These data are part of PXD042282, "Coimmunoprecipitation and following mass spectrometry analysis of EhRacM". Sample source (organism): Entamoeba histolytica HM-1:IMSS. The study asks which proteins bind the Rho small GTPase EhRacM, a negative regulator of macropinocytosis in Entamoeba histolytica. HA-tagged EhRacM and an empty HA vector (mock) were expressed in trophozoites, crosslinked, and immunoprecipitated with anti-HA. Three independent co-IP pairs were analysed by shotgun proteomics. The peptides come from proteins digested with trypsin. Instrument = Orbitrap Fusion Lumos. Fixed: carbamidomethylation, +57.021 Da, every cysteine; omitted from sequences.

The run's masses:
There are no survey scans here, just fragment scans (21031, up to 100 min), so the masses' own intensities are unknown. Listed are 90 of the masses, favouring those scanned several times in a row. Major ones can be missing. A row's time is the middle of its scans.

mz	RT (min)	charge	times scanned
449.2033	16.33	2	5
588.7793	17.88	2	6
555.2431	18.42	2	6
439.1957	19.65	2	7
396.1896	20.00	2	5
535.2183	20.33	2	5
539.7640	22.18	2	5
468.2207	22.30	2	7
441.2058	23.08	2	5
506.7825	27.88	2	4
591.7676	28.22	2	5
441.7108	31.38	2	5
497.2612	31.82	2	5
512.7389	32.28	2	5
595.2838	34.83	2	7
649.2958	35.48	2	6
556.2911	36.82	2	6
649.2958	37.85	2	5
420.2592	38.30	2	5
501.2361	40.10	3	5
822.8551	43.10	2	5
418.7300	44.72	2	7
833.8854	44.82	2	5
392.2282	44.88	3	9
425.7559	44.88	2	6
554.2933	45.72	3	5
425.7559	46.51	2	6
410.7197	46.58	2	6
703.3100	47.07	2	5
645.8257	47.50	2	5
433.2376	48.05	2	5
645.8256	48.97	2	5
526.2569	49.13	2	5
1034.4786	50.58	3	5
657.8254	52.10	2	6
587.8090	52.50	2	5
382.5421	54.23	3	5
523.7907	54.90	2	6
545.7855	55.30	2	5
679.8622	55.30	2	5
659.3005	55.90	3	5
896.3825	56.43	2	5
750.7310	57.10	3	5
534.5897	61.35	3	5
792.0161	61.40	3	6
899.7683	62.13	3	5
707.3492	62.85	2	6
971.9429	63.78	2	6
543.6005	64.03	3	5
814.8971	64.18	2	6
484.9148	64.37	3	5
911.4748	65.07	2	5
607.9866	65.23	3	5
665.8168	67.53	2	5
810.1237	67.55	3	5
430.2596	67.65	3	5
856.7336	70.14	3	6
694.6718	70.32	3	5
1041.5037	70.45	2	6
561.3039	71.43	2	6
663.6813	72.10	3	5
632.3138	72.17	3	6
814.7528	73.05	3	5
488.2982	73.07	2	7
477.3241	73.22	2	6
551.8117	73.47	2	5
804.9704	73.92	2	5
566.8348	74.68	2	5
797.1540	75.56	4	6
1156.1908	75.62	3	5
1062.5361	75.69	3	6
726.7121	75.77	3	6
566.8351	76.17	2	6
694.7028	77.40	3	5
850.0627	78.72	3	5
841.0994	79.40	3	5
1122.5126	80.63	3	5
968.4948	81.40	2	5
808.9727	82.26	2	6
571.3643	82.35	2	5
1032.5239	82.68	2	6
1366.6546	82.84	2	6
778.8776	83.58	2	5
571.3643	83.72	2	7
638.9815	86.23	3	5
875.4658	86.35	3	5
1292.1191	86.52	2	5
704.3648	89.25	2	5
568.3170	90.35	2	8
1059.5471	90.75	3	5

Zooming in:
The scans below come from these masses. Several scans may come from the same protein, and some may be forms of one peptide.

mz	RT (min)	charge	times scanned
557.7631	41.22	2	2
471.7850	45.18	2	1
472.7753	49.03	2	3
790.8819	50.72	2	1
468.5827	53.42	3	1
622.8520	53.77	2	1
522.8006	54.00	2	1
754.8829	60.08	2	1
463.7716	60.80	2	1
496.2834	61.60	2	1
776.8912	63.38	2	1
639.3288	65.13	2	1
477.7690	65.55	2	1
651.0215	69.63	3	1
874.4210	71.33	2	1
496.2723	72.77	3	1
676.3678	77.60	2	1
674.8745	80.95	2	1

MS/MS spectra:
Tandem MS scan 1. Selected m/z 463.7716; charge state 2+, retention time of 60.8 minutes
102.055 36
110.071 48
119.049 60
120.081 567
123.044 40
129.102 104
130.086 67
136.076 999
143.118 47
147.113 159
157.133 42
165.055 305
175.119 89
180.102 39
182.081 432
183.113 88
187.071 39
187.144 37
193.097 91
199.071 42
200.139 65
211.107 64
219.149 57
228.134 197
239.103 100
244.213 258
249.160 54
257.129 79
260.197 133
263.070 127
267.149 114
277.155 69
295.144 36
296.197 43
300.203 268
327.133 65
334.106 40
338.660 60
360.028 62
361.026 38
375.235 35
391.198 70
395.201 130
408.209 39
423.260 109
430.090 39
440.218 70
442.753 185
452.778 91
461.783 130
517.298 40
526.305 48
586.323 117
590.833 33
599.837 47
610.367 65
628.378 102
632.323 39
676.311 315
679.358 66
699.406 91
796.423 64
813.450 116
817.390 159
Annotation: y1 = 147.11 | y2 = 260.20 | y3 = 423.26 | y4 = 586.32 | y5 = 699.41 | y6 = 813.45 | b2 = 228.13 | y1-H2O = 129.10 | y1-NH3 = 130.09 | y6-NH3 = 796.42 | b2-NH3 = 211.11 | a2 = 200.14 | internal NIY = 391.20 | internal IYY = 440.22 | Y immonium = 136.08
Ranked matches:
#1 LNIYYLK: very strong, 99%

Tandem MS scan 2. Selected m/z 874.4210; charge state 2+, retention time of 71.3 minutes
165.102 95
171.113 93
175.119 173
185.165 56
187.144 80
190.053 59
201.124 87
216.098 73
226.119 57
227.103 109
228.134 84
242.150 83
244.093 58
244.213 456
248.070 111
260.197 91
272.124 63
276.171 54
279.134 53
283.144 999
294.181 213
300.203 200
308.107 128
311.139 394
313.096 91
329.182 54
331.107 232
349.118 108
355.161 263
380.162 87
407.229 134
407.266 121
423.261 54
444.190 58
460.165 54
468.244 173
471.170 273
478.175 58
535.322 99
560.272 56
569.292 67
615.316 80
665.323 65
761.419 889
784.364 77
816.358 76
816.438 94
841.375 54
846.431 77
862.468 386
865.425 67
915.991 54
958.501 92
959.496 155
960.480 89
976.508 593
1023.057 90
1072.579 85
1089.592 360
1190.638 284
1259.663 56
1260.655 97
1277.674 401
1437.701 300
Annotation: y2 = 294.18 | y3 = 407.27 | y4 = 535.32 | y6 = 761.42 | y7 = 862.47 | y8 = 976.51 | y9 = 1089.59 | y10 = 1190.64 | y11 = 1277.67 | y12 = 1437.70 | b2 = 311.14 | b3 = 471.17 | y2-H2O = 276.17 | y8-H2O = 958.50 | y11-H2O = 1259.66 | y11-NH3 = 1260.66 | a2 = 283.14 | parent-H2O 2+ = 865.43 | internal NT = 216.10 | internal PE = 227.10 | internal LN = 228.13 | internal QL = 242.15 | internal CS = 248.07 | internal FC = 308.11 | internal TLN = 329.18 | internal CST-H2O = 331.11 | internal CST = 349.12 | internal PEQ = 355.16 | internal PEQL = 468.24 | internal PEQLF = 615.32
Ranked matches:
#1 YFCSTLNTPEQLFK: very strong, 99%

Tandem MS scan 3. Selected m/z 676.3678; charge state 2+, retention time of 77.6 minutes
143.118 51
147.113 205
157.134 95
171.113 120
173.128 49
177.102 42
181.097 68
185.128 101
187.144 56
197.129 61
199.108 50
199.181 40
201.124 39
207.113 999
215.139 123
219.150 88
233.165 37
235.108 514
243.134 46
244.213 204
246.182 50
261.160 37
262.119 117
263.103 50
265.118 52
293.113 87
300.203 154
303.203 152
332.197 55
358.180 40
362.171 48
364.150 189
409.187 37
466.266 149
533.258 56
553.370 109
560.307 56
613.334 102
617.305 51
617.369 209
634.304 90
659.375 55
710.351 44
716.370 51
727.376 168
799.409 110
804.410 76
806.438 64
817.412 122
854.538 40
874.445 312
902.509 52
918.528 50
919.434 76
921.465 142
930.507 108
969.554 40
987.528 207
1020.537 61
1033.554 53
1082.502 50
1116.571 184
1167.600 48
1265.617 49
Annotation: y1 = 147.11 | y2 = 246.18 | y5 = 560.31 | y6 = 659.38 | y7 = 806.44 | y8 = 921.47 | y9 = 1020.54 | y10 = 1167.60 | b2 = 185.13 | b3 = 332.20 | a2 = 157.13
Ranked matches:
#1 ALFVDFVADQVK: strong, 90%

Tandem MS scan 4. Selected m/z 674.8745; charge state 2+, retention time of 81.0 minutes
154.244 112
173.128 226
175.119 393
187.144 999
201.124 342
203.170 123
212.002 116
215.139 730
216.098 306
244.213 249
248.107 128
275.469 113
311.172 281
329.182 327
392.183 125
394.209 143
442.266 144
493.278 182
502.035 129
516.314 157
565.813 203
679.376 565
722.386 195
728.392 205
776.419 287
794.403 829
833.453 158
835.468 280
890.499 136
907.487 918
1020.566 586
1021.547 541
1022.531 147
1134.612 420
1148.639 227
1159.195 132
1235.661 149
Annotation: y1 = 175.12 | y4 = 516.31 | y5 = 679.38 | y6 = 794.40 | y7 = 907.49 | y8 = 1020.57 | y9 = 1148.64 | y10 = 1235.66 | b2 = 201.12 | b3 = 329.18 | b4 = 442.27 | y9-H2O 2+ = 565.81 | b3-H2O = 311.17 | a2 = 173.13 | internal SQ = 216.10 | internal IDY = 392.18
Ranked matches:
#1 ISQLIDYLIDR: very strong, 99%

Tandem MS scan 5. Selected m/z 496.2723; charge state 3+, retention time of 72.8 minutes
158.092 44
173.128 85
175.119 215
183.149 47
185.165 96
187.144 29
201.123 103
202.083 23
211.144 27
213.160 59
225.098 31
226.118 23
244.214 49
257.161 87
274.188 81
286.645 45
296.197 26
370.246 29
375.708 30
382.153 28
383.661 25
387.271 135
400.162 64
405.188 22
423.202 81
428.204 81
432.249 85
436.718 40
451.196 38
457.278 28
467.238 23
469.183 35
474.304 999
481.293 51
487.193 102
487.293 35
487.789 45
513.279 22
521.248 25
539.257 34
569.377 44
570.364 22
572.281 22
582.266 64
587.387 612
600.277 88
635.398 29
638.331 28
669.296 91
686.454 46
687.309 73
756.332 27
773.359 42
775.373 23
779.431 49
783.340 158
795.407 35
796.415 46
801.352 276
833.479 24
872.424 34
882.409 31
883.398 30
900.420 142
Annotation: y1 = 175.12 | y2 = 274.19 | y3 = 387.27 | y4 = 474.30 | y5 = 587.39 | y6 = 686.45 | b3 = 400.16 | b4 = 487.19 | b5 = 600.28 | b6 = 687.31 | b7 = 801.35 | b8 = 900.42 | y1-NH3 = 158.09 | y2-NH3 = 257.16 | y3-NH3 = 370.25 | y4-NH3 = 457.28 | y5-H2O = 569.38 | y5-NH3 = 570.36 | b3-H2O = 382.15 | b4-H2O = 469.18 | b5-H2O = 582.27 | b6-H2O = 669.30 | b7-H2O = 783.34 | b8-H2O = 882.41 | b8-NH3 = 883.40 | a5 = 572.28 | a7 = 773.36 | a8 = 872.42 | internal SL-CO = 173.13 | internal VL-CO = 185.17 | internal SL = 201.12 | internal SN = 202.08 | internal VL = 213.16 | internal HS = 225.10
Ranked matches:
#1 FDHSLSNVLSLVR: very strong, 99%

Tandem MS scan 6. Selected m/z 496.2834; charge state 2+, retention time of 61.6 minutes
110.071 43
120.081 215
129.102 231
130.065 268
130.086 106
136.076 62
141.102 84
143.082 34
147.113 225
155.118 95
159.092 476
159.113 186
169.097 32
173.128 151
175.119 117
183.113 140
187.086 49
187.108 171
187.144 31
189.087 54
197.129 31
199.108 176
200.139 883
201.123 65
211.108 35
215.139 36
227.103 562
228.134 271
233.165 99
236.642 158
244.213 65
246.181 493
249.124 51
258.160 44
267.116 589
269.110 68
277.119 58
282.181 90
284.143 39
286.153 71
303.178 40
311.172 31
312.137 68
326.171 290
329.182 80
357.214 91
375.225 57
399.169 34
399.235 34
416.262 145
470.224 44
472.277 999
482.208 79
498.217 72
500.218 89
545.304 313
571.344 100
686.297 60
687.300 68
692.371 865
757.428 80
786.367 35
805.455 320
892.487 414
Annotation: y1 = 175.12 | y2 = 303.18 | y3 = 416.26 | y4 = 545.30 | y5 = 692.37 | y6 = 805.46 | y7 = 892.49 | b2 = 187.11 | y2-NH3 = 286.15 | y3-NH3 = 399.24 | b2-H2O = 169.10 | b3-H2O = 282.18 | a2 = 159.11 | F immonium = 120.08
Ranked matches:
#1 VSIFEIQR: very strong, 99%

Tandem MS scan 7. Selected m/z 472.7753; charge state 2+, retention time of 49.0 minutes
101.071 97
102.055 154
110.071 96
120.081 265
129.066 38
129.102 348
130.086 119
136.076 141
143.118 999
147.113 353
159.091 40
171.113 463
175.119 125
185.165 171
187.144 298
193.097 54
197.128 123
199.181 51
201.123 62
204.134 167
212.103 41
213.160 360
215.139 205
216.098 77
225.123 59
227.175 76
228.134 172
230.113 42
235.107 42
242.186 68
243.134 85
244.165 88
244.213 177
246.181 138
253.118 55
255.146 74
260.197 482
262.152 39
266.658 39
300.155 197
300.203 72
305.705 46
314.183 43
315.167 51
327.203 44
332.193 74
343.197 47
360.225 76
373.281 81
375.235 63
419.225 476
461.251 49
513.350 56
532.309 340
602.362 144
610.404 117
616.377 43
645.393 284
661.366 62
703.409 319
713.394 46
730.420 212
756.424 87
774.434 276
Annotation: y1 = 147.11 | y2 = 204.13 | y3 = 332.19 | y4 = 419.23 | y5 = 532.31 | y5 2+ = 266.66 | y6 = 645.39 | y7 = 774.43 | b2 = 171.11 | b3 = 300.16 | y1-H2O = 129.10 | y1-NH3 = 130.09 | y3-H2O = 314.18 | y3-NH3 = 315.17 | y7-H2O = 756.42 | a2 = 143.12 | internal LI-CO = 199.18 | internal IS = 201.12 | internal LE-CO = 215.14 | internal SQ = 216.10 | internal LE-H2O = 225.12 | internal LI = 227.18 | internal LE = 243.13 | Q immonium = 101.07 | E immonium = 102.06
Ranked matches:
#1 GLELISQGK: very strong, 99%

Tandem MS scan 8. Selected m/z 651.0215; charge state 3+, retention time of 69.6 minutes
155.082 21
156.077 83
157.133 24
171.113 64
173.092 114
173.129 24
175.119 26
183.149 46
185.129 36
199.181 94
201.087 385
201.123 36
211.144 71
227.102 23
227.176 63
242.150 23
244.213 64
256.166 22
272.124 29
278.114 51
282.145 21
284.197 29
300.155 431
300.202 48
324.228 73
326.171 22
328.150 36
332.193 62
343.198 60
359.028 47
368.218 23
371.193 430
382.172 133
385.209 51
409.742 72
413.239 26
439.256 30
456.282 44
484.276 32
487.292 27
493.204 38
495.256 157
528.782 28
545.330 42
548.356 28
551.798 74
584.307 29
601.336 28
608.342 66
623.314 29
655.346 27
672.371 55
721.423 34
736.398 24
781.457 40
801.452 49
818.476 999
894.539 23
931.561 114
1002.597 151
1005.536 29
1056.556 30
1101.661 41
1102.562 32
Annotation: y1 = 156.08 | y3 = 382.17 | y5 = 623.31 | y6 = 736.40 | b2 = 227.18 | b13 2+ = 721.42 | y4-NH3 = 493.20 | a2 = 199.18
Ranked matches:
#1 ILVEKDPSLGYLLQPEH: strong, 90%
Probable co-eluting peptide: AEVAIPLIYNAK [z=2] - b2 = 201.09 | b3 = 300.16 | y3 = 332.19 | b4 = 371.19 | b5 = 484.28 | y4 = 495.26 | y5 = 608.34 | y7 = 818.48 | y8 = 931.56 | y9 = 1002.60 | y10 = 1101.66

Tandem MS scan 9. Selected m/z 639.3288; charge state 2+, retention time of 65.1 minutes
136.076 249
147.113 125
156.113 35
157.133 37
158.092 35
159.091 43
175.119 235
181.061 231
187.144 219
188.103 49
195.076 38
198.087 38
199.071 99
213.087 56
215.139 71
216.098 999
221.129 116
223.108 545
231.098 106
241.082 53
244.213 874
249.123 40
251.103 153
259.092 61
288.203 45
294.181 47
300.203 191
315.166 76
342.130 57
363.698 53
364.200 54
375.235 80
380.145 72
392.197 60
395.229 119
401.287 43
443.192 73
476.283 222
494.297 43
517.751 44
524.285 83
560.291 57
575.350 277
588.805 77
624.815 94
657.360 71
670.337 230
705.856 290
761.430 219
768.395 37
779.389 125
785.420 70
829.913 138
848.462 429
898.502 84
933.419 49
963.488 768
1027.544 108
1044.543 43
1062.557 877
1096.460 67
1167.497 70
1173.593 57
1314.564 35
Annotation: y1 = 175.12 | y2 = 288.20 | y3 = 375.24 | y4 = 476.28 | y5 = 575.35 | y6 = 761.43 | y7 = 848.46 | y8 = 963.49 | y9 = 1062.56 | b2 = 216.10 | b3 = 315.17 | y1-NH3 = 158.09 | y9-H2O = 1044.54 | y10-NH3 = 1173.59 | b2-H2O = 198.09 | b2-NH3 = 199.07 | a2 = 188.10 | W immonium = 159.09
Ranked matches:
#1 SQVDSWVTSLR: very strong, 99%

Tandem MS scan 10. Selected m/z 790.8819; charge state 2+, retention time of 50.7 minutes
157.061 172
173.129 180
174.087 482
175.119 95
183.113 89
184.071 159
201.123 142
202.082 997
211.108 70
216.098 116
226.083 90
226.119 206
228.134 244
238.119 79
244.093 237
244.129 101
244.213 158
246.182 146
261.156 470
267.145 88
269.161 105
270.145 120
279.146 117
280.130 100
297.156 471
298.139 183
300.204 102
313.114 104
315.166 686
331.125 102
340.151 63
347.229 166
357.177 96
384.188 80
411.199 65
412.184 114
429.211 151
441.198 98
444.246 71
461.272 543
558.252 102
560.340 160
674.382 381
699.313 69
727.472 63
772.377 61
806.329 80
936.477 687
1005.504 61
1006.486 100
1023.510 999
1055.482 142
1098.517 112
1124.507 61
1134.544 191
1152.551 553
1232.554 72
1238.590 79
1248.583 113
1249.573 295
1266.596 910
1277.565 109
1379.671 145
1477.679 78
Annotation: y2 = 246.18 | y3 = 347.23 | y4 = 461.27 | y5 = 560.34 | y6 = 674.38 | y8 = 936.48 | y9 = 1023.51 | y10 = 1152.55 | y11 = 1266.60 | y12 = 1379.67 | b2 = 202.08 | b3 = 315.17 | b4 = 429.21 | b5 = 558.25 | y4-NH3 = 444.25 | y7-NH3 = 772.38 | y9-H2O = 1005.50 | y9-NH3 = 1006.49 | y10-H2O = 1134.54 | y11-H2O = 1248.58 | y11-NH3 = 1249.57 | b2-H2O = 184.07 | b3-H2O = 297.16 | b3-NH3 = 298.14 | b4-H2O = 411.20 | b4-NH3 = 412.18 | a2 = 174.09 | internal SL-CO = 173.13 | internal SL-H2O = 183.11 | internal SL = 201.12 | internal NT = 216.10 | internal NE-H2O = 226.08 | internal LN = 228.13 | internal NE = 244.09 | internal NES-H2O = 313.11 | internal NES = 331.13 | internal LNE = 357.18
Ranked matches:
#1 NSLNESFDNVNTVK: very strong, 99%

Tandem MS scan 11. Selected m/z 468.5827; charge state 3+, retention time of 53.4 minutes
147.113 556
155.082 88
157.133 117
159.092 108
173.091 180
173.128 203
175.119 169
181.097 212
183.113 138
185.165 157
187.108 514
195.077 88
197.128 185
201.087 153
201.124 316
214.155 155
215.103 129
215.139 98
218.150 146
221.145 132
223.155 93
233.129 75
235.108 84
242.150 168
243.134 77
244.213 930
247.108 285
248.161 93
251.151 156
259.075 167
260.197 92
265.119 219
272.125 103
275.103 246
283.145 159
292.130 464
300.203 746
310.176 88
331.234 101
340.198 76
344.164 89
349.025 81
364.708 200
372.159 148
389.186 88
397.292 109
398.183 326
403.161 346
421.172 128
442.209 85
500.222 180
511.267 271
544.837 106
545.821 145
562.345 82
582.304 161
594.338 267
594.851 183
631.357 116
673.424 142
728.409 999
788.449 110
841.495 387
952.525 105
Annotation: y1 = 147.11 | y2 = 218.15 | y3 = 331.23 | y5 = 631.36 | y6 = 728.41 | y6 2+ = 364.71 | y7 = 841.50 | b3 = 272.13 | y2-NH3 = 201.12 | y8-NH3 = 952.53 | internal PYH = 398.18 | internal EYQ-H2O = 403.16 | internal EYQ = 421.17 | internal LPYH = 511.27 | internal PYHIA = 582.30
Ranked matches:
#1 AAEYQLPYHIAK: very strong, 99%

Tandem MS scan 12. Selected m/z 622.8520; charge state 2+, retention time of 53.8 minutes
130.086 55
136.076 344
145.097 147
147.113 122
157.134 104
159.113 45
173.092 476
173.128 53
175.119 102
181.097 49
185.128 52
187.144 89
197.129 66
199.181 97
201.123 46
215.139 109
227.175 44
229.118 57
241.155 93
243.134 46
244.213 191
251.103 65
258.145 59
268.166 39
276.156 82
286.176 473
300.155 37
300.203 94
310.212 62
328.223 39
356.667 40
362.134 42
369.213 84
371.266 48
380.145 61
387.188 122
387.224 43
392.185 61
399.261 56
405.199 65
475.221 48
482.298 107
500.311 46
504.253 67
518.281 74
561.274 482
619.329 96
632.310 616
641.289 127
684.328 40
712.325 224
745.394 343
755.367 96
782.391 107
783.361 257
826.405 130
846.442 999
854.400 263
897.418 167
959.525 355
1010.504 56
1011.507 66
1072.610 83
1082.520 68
Annotation: y1 = 175.12 | y5 = 504.25 | y6 = 561.27 | y7 = 632.31 | y8 = 745.39 | y9 = 846.44 | y10 = 959.53 | y11 = 1072.61 | b2 = 173.09 | b3 = 286.18 | b4 = 399.26 | b5 = 500.31 | b3-H2O = 268.17 | b5-H2O = 482.30 | a2 = 145.10 | a4 = 371.27 | internal AL-CO = 157.13 | internal AL = 185.13 | internal IT-CO = 187.14 | internal IT-H2O = 197.13 | internal LI-CO = 199.18 | internal IT = 215.14 | internal LI = 227.18 | internal LIT-H2O = 310.21 | internal LIT = 328.22
Ranked matches:
#1 TALITLAGGQGSR: very strong, 99%
Probable co-eluting peptide: ERPEEAAALDYTIEEK [z=3] - y1 = 147.11 | y2 = 276.16 | y3 = 405.20 | y4 = 518.28 | y5 = 619.33 | b5 = 641.29 | b6 = 712.33 | y6 = 782.39 | b7 = 783.36 | b8 = 854.40 | y7 = 897.42 | y8 = 1010.50

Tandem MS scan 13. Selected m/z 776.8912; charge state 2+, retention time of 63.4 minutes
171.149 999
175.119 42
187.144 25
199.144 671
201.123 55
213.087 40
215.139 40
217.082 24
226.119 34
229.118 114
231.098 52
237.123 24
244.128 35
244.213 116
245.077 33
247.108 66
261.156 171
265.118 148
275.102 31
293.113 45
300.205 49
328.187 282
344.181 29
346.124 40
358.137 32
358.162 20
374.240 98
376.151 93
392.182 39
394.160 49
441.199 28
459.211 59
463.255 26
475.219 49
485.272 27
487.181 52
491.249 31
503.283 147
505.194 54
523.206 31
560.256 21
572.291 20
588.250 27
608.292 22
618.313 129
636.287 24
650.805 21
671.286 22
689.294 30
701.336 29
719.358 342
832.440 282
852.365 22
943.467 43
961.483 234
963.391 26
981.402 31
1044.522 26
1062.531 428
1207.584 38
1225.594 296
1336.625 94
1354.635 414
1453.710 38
Annotation: y2 = 261.16 | y3 = 374.24 | y4 = 503.28 | y5 = 618.31 | y6 = 719.36 | y7 = 832.44 | y8 = 961.48 | y9 = 1062.53 | y10 = 1225.59 | y11 = 1354.64 | y12 = 1453.71 | b2 = 199.14 | b3 = 328.19 | b4 = 491.25 | y2-NH3 = 244.13 | y4-H2O = 485.27 | y8-H2O = 943.47 | y9-H2O = 1044.52 | y10-H2O = 1207.58 | y11-H2O = 1336.63 | a2 = 171.15 | a4 = 463.26 | internal LT-CO = 187.14 | internal VE-CO = 201.12 | internal TE-H2O = 213.09 | internal LT = 215.14 | internal TD = 217.08 | internal VE = 229.12 | internal TE = 231.10 | internal YT-CO = 237.12 | internal DE = 245.08 | internal YT-H2O = 247.11 | internal YT = 265.12 | internal EY-H2O = 275.10 | internal EY = 293.11 | internal TEL = 344.18 | internal TDE = 346.12 | internal DEL = 358.16 | internal EYT-H2O = 376.15 | internal VEY = 392.18 | internal EYT = 394.16 | internal ELTD = 459.21 | internal EYTE = 523.21
Ranked matches:
#1 VVEYTELTDELNK: very strong, 99%

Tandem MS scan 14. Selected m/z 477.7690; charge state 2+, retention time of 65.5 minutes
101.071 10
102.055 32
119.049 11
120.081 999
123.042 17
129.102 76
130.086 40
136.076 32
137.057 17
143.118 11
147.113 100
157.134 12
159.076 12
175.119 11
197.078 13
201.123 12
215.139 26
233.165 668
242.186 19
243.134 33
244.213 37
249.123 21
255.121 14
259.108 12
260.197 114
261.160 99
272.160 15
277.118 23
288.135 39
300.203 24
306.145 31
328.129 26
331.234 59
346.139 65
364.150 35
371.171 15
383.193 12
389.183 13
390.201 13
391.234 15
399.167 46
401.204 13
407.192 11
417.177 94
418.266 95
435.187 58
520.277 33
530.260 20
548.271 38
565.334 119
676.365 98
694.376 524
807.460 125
Annotation: y1 = 147.11 | y2 = 260.20 | y3 = 331.23 | y4 = 418.27 | y5 = 565.33 | y6 = 694.38 | y7 = 807.46 | b2 = 261.16 | b3 = 390.20 | y1-H2O = 129.10 | y1-NH3 = 130.09 | y2-H2O = 242.19 | y4-NH3 2+ = 201.12 | y6-H2O = 676.37 | a2 = 233.17 | internal SA = 159.08 | internal IE-CO = 215.14 | internal IE = 243.13 | internal EF-CO = 249.12 | internal EF-H2O = 259.11 | internal SAL = 272.16 | internal EF = 277.12 | internal FSA-H2O = 288.14 | internal FSA = 306.15 | internal EFS-H2O = 346.14 | internal EFS = 364.15 | internal EFSA = 435.19 | E immonium = 102.06 | F immonium = 120.08
Ranked matches:
#1 FIEFSALK: very strong, 99%

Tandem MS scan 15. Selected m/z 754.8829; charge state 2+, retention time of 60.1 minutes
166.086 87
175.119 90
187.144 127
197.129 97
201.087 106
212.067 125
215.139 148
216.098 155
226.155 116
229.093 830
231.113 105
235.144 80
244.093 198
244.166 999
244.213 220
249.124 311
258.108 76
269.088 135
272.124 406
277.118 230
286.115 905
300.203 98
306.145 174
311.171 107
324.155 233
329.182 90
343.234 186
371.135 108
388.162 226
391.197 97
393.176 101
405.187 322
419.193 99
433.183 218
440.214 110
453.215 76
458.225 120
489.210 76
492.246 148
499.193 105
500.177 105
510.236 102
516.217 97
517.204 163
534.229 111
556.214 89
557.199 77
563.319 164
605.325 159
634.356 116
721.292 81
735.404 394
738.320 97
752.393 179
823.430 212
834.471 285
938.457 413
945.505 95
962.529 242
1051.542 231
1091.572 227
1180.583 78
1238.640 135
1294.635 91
Annotation: y6 = 605.33 | y7 = 752.39 | y8 = 823.43 | y9 = 938.46 | y10 = 1051.54 | y11 = 1180.58 | y12 = 1294.64 | b2 = 215.14 | b3 = 329.18 | b4 = 458.23 | b2-H2O = 197.13 | b3-H2O = 311.17 | b4-H2O = 440.21 | a2 = 187.14
Ranked matches:
#1 LTNELDAFSNGTVK: very strong, 99%

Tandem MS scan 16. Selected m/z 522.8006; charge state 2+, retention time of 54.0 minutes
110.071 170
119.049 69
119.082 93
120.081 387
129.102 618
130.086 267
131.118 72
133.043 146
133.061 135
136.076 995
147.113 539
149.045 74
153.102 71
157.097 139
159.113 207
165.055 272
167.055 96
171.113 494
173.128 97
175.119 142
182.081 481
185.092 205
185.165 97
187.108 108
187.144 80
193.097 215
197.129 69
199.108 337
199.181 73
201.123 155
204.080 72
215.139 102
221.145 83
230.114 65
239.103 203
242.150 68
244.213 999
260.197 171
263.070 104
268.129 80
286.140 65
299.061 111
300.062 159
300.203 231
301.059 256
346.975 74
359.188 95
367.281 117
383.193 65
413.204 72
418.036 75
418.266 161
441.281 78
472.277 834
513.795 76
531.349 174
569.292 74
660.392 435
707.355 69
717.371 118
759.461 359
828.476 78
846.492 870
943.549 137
Annotation: y1 = 147.11 | y2 = 260.20 | y4 = 418.27 | y5 = 531.35 | y6 = 660.39 | y7 = 759.46 | y8 = 846.49 | y9 = 943.55 | y9 2+ = 472.28 | b2 = 199.11 | b3 = 286.14 | y1-H2O = 129.10 | y1-NH3 = 130.09 | y8-H2O = 828.48 | b3-H2O = 268.13 | a2 = 171.11 | parent-H2O 2+ = 513.80 | internal PSVE = 413.20
Ranked matches:
#1 TPSVELSALK: very strong, 99%

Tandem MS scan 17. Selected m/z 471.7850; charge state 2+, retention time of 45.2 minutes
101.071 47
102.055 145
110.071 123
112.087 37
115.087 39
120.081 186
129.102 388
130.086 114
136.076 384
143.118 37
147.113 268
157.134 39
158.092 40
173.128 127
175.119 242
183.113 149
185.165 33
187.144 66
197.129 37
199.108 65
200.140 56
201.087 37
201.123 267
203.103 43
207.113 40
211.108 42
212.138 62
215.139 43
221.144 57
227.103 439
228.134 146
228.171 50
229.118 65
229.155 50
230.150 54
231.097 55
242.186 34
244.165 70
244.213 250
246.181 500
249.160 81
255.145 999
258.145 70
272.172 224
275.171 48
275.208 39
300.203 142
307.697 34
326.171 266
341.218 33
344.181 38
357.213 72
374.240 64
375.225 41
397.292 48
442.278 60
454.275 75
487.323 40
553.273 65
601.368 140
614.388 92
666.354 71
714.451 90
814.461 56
Annotation: y1 = 147.11 | y2 = 275.17 | y3 = 374.24 | y4 = 487.32 | y4 2+ = 244.17 | y5 = 601.37 | y6 = 714.45 | b2 = 229.12 | y1-H2O = 129.10 | y1-NH3 = 130.09 | y2-NH3 = 258.15 | y3-NH3 = 357.21 | b2-H2O = 211.11 | a1 = 102.06 | a2 = 201.12 | Q immonium = 101.07
Ranked matches:
#1 EVINIVQK: strong, 95%

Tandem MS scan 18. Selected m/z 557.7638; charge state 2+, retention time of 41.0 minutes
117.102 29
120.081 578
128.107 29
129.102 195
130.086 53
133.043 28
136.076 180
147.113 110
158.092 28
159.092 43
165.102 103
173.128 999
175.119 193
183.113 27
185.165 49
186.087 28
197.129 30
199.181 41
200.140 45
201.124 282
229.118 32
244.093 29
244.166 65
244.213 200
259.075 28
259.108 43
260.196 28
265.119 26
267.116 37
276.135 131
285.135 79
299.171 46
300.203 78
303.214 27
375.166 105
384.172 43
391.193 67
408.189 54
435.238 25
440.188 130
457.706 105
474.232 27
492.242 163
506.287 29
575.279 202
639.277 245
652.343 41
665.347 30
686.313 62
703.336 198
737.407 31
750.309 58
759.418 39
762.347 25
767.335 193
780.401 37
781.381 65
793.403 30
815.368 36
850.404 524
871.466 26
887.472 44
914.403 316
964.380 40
Annotation: y1 = 175.12 | y3 = 391.19 | y4 = 492.24 | y5 = 639.28 | y6 = 767.34 | y6 2+ = 384.17 | y7 = 914.40 | y7 2+ = 457.71 | b2 = 201.12 | y1-NH3 = 158.09 | y4-H2O = 474.23 | y5-CH4SO = 575.28 | y6-CH4SO = 703.34 | y6-NH3 = 750.31 | y6-H2O 2+ = 375.17 | y7-CH4SO = 850.40 | b2-H2O = 183.11 | a2 = 173.13 | internal FQ = 276.14 | F immonium = 120.08
Ranked matches:
#1 SIFQM[Oxidation]TSER: very strong, 99%

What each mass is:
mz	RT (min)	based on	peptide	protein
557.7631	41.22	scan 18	SIFQM[Oxidation]TSER	UDP-N-acetylglucosamine diphosphorylase (C4M036)
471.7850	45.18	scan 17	EVINIVQK	Ras-GAP domain-containing protein (C4LSI8)
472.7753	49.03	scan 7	GLELISQGK	UDP-N-acetylglucosamine diphosphorylase (C4M036)
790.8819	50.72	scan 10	NSLNESFDNVNTVK	UDP-N-acetylglucosamine diphosphorylase (C4M036)
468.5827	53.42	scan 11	AAEYQLPYHIAK	UDP-N-acetylglucosamine diphosphorylase (C4M036)
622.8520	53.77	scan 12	TALITLAGGQGSR	UDP-N-acetylglucosamine diphosphorylase (C4M036)
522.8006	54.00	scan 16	TPSVELSALK	Ras-GAP domain-containing protein (C4LSI8)
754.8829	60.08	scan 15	LTNELDAFSNGTVK	Ras-GAP domain-containing protein (C4LSI8)
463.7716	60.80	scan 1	LNIYYLK	UDP-N-acetylglucosamine diphosphorylase (C4M036)
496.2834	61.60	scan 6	VSIFEIQR	UDP-N-acetylglucosamine diphosphorylase (C4M036)
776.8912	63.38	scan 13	VVEYTELTDELNK	UDP-N-acetylglucosamine diphosphorylase (C4M036)
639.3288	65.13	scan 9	SQVDSWVTSLR	Ras-GAP domain-containing protein (C4LSI8)
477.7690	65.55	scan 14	FIEFSALK	UDP-N-acetylglucosamine diphosphorylase (C4M036)
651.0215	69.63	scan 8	ILVEKDPSLGYLLQPEH	Ras-GAP domain-containing protein (C4LSI8)
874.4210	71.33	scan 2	YFCSTLNTPEQLFK	Ras-GAP domain-containing protein (C4LSI8)
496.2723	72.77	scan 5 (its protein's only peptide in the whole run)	FDHSLSNVLSLVR	Thiamine pyrophosphokinase, putative (C4LSZ9) (rests on one peptide)
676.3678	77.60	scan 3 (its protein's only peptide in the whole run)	ALFVDFVADQVK	WD domain containing protein (C4M3P7) (rests on one peptide)
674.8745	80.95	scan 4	ISQLIDYLIDR	Ras-GAP domain-containing protein (C4LSI8)

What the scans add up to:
- Scans 1, 6, 7, 10, 11, 12, 13, 14 and 18: 9 peptides of UDP-N-acetylglucosamine diphosphorylase (EHI_021200, C4M036). These scans cover residues 23-44, 63-71, 231-243, 270-281, 318-347 and 353-359 of its 401 residues.
- Scans 2, 4, 8, 9, 15, 16 and 17: 7 peptides of Ras-GAP domain-containing protein (EHI_151460, C4LSI8). These scans cover residues 40-53, 68-78, 115-122, 184-193, 257-267, 328-341 and 370-386 of its 386 residues.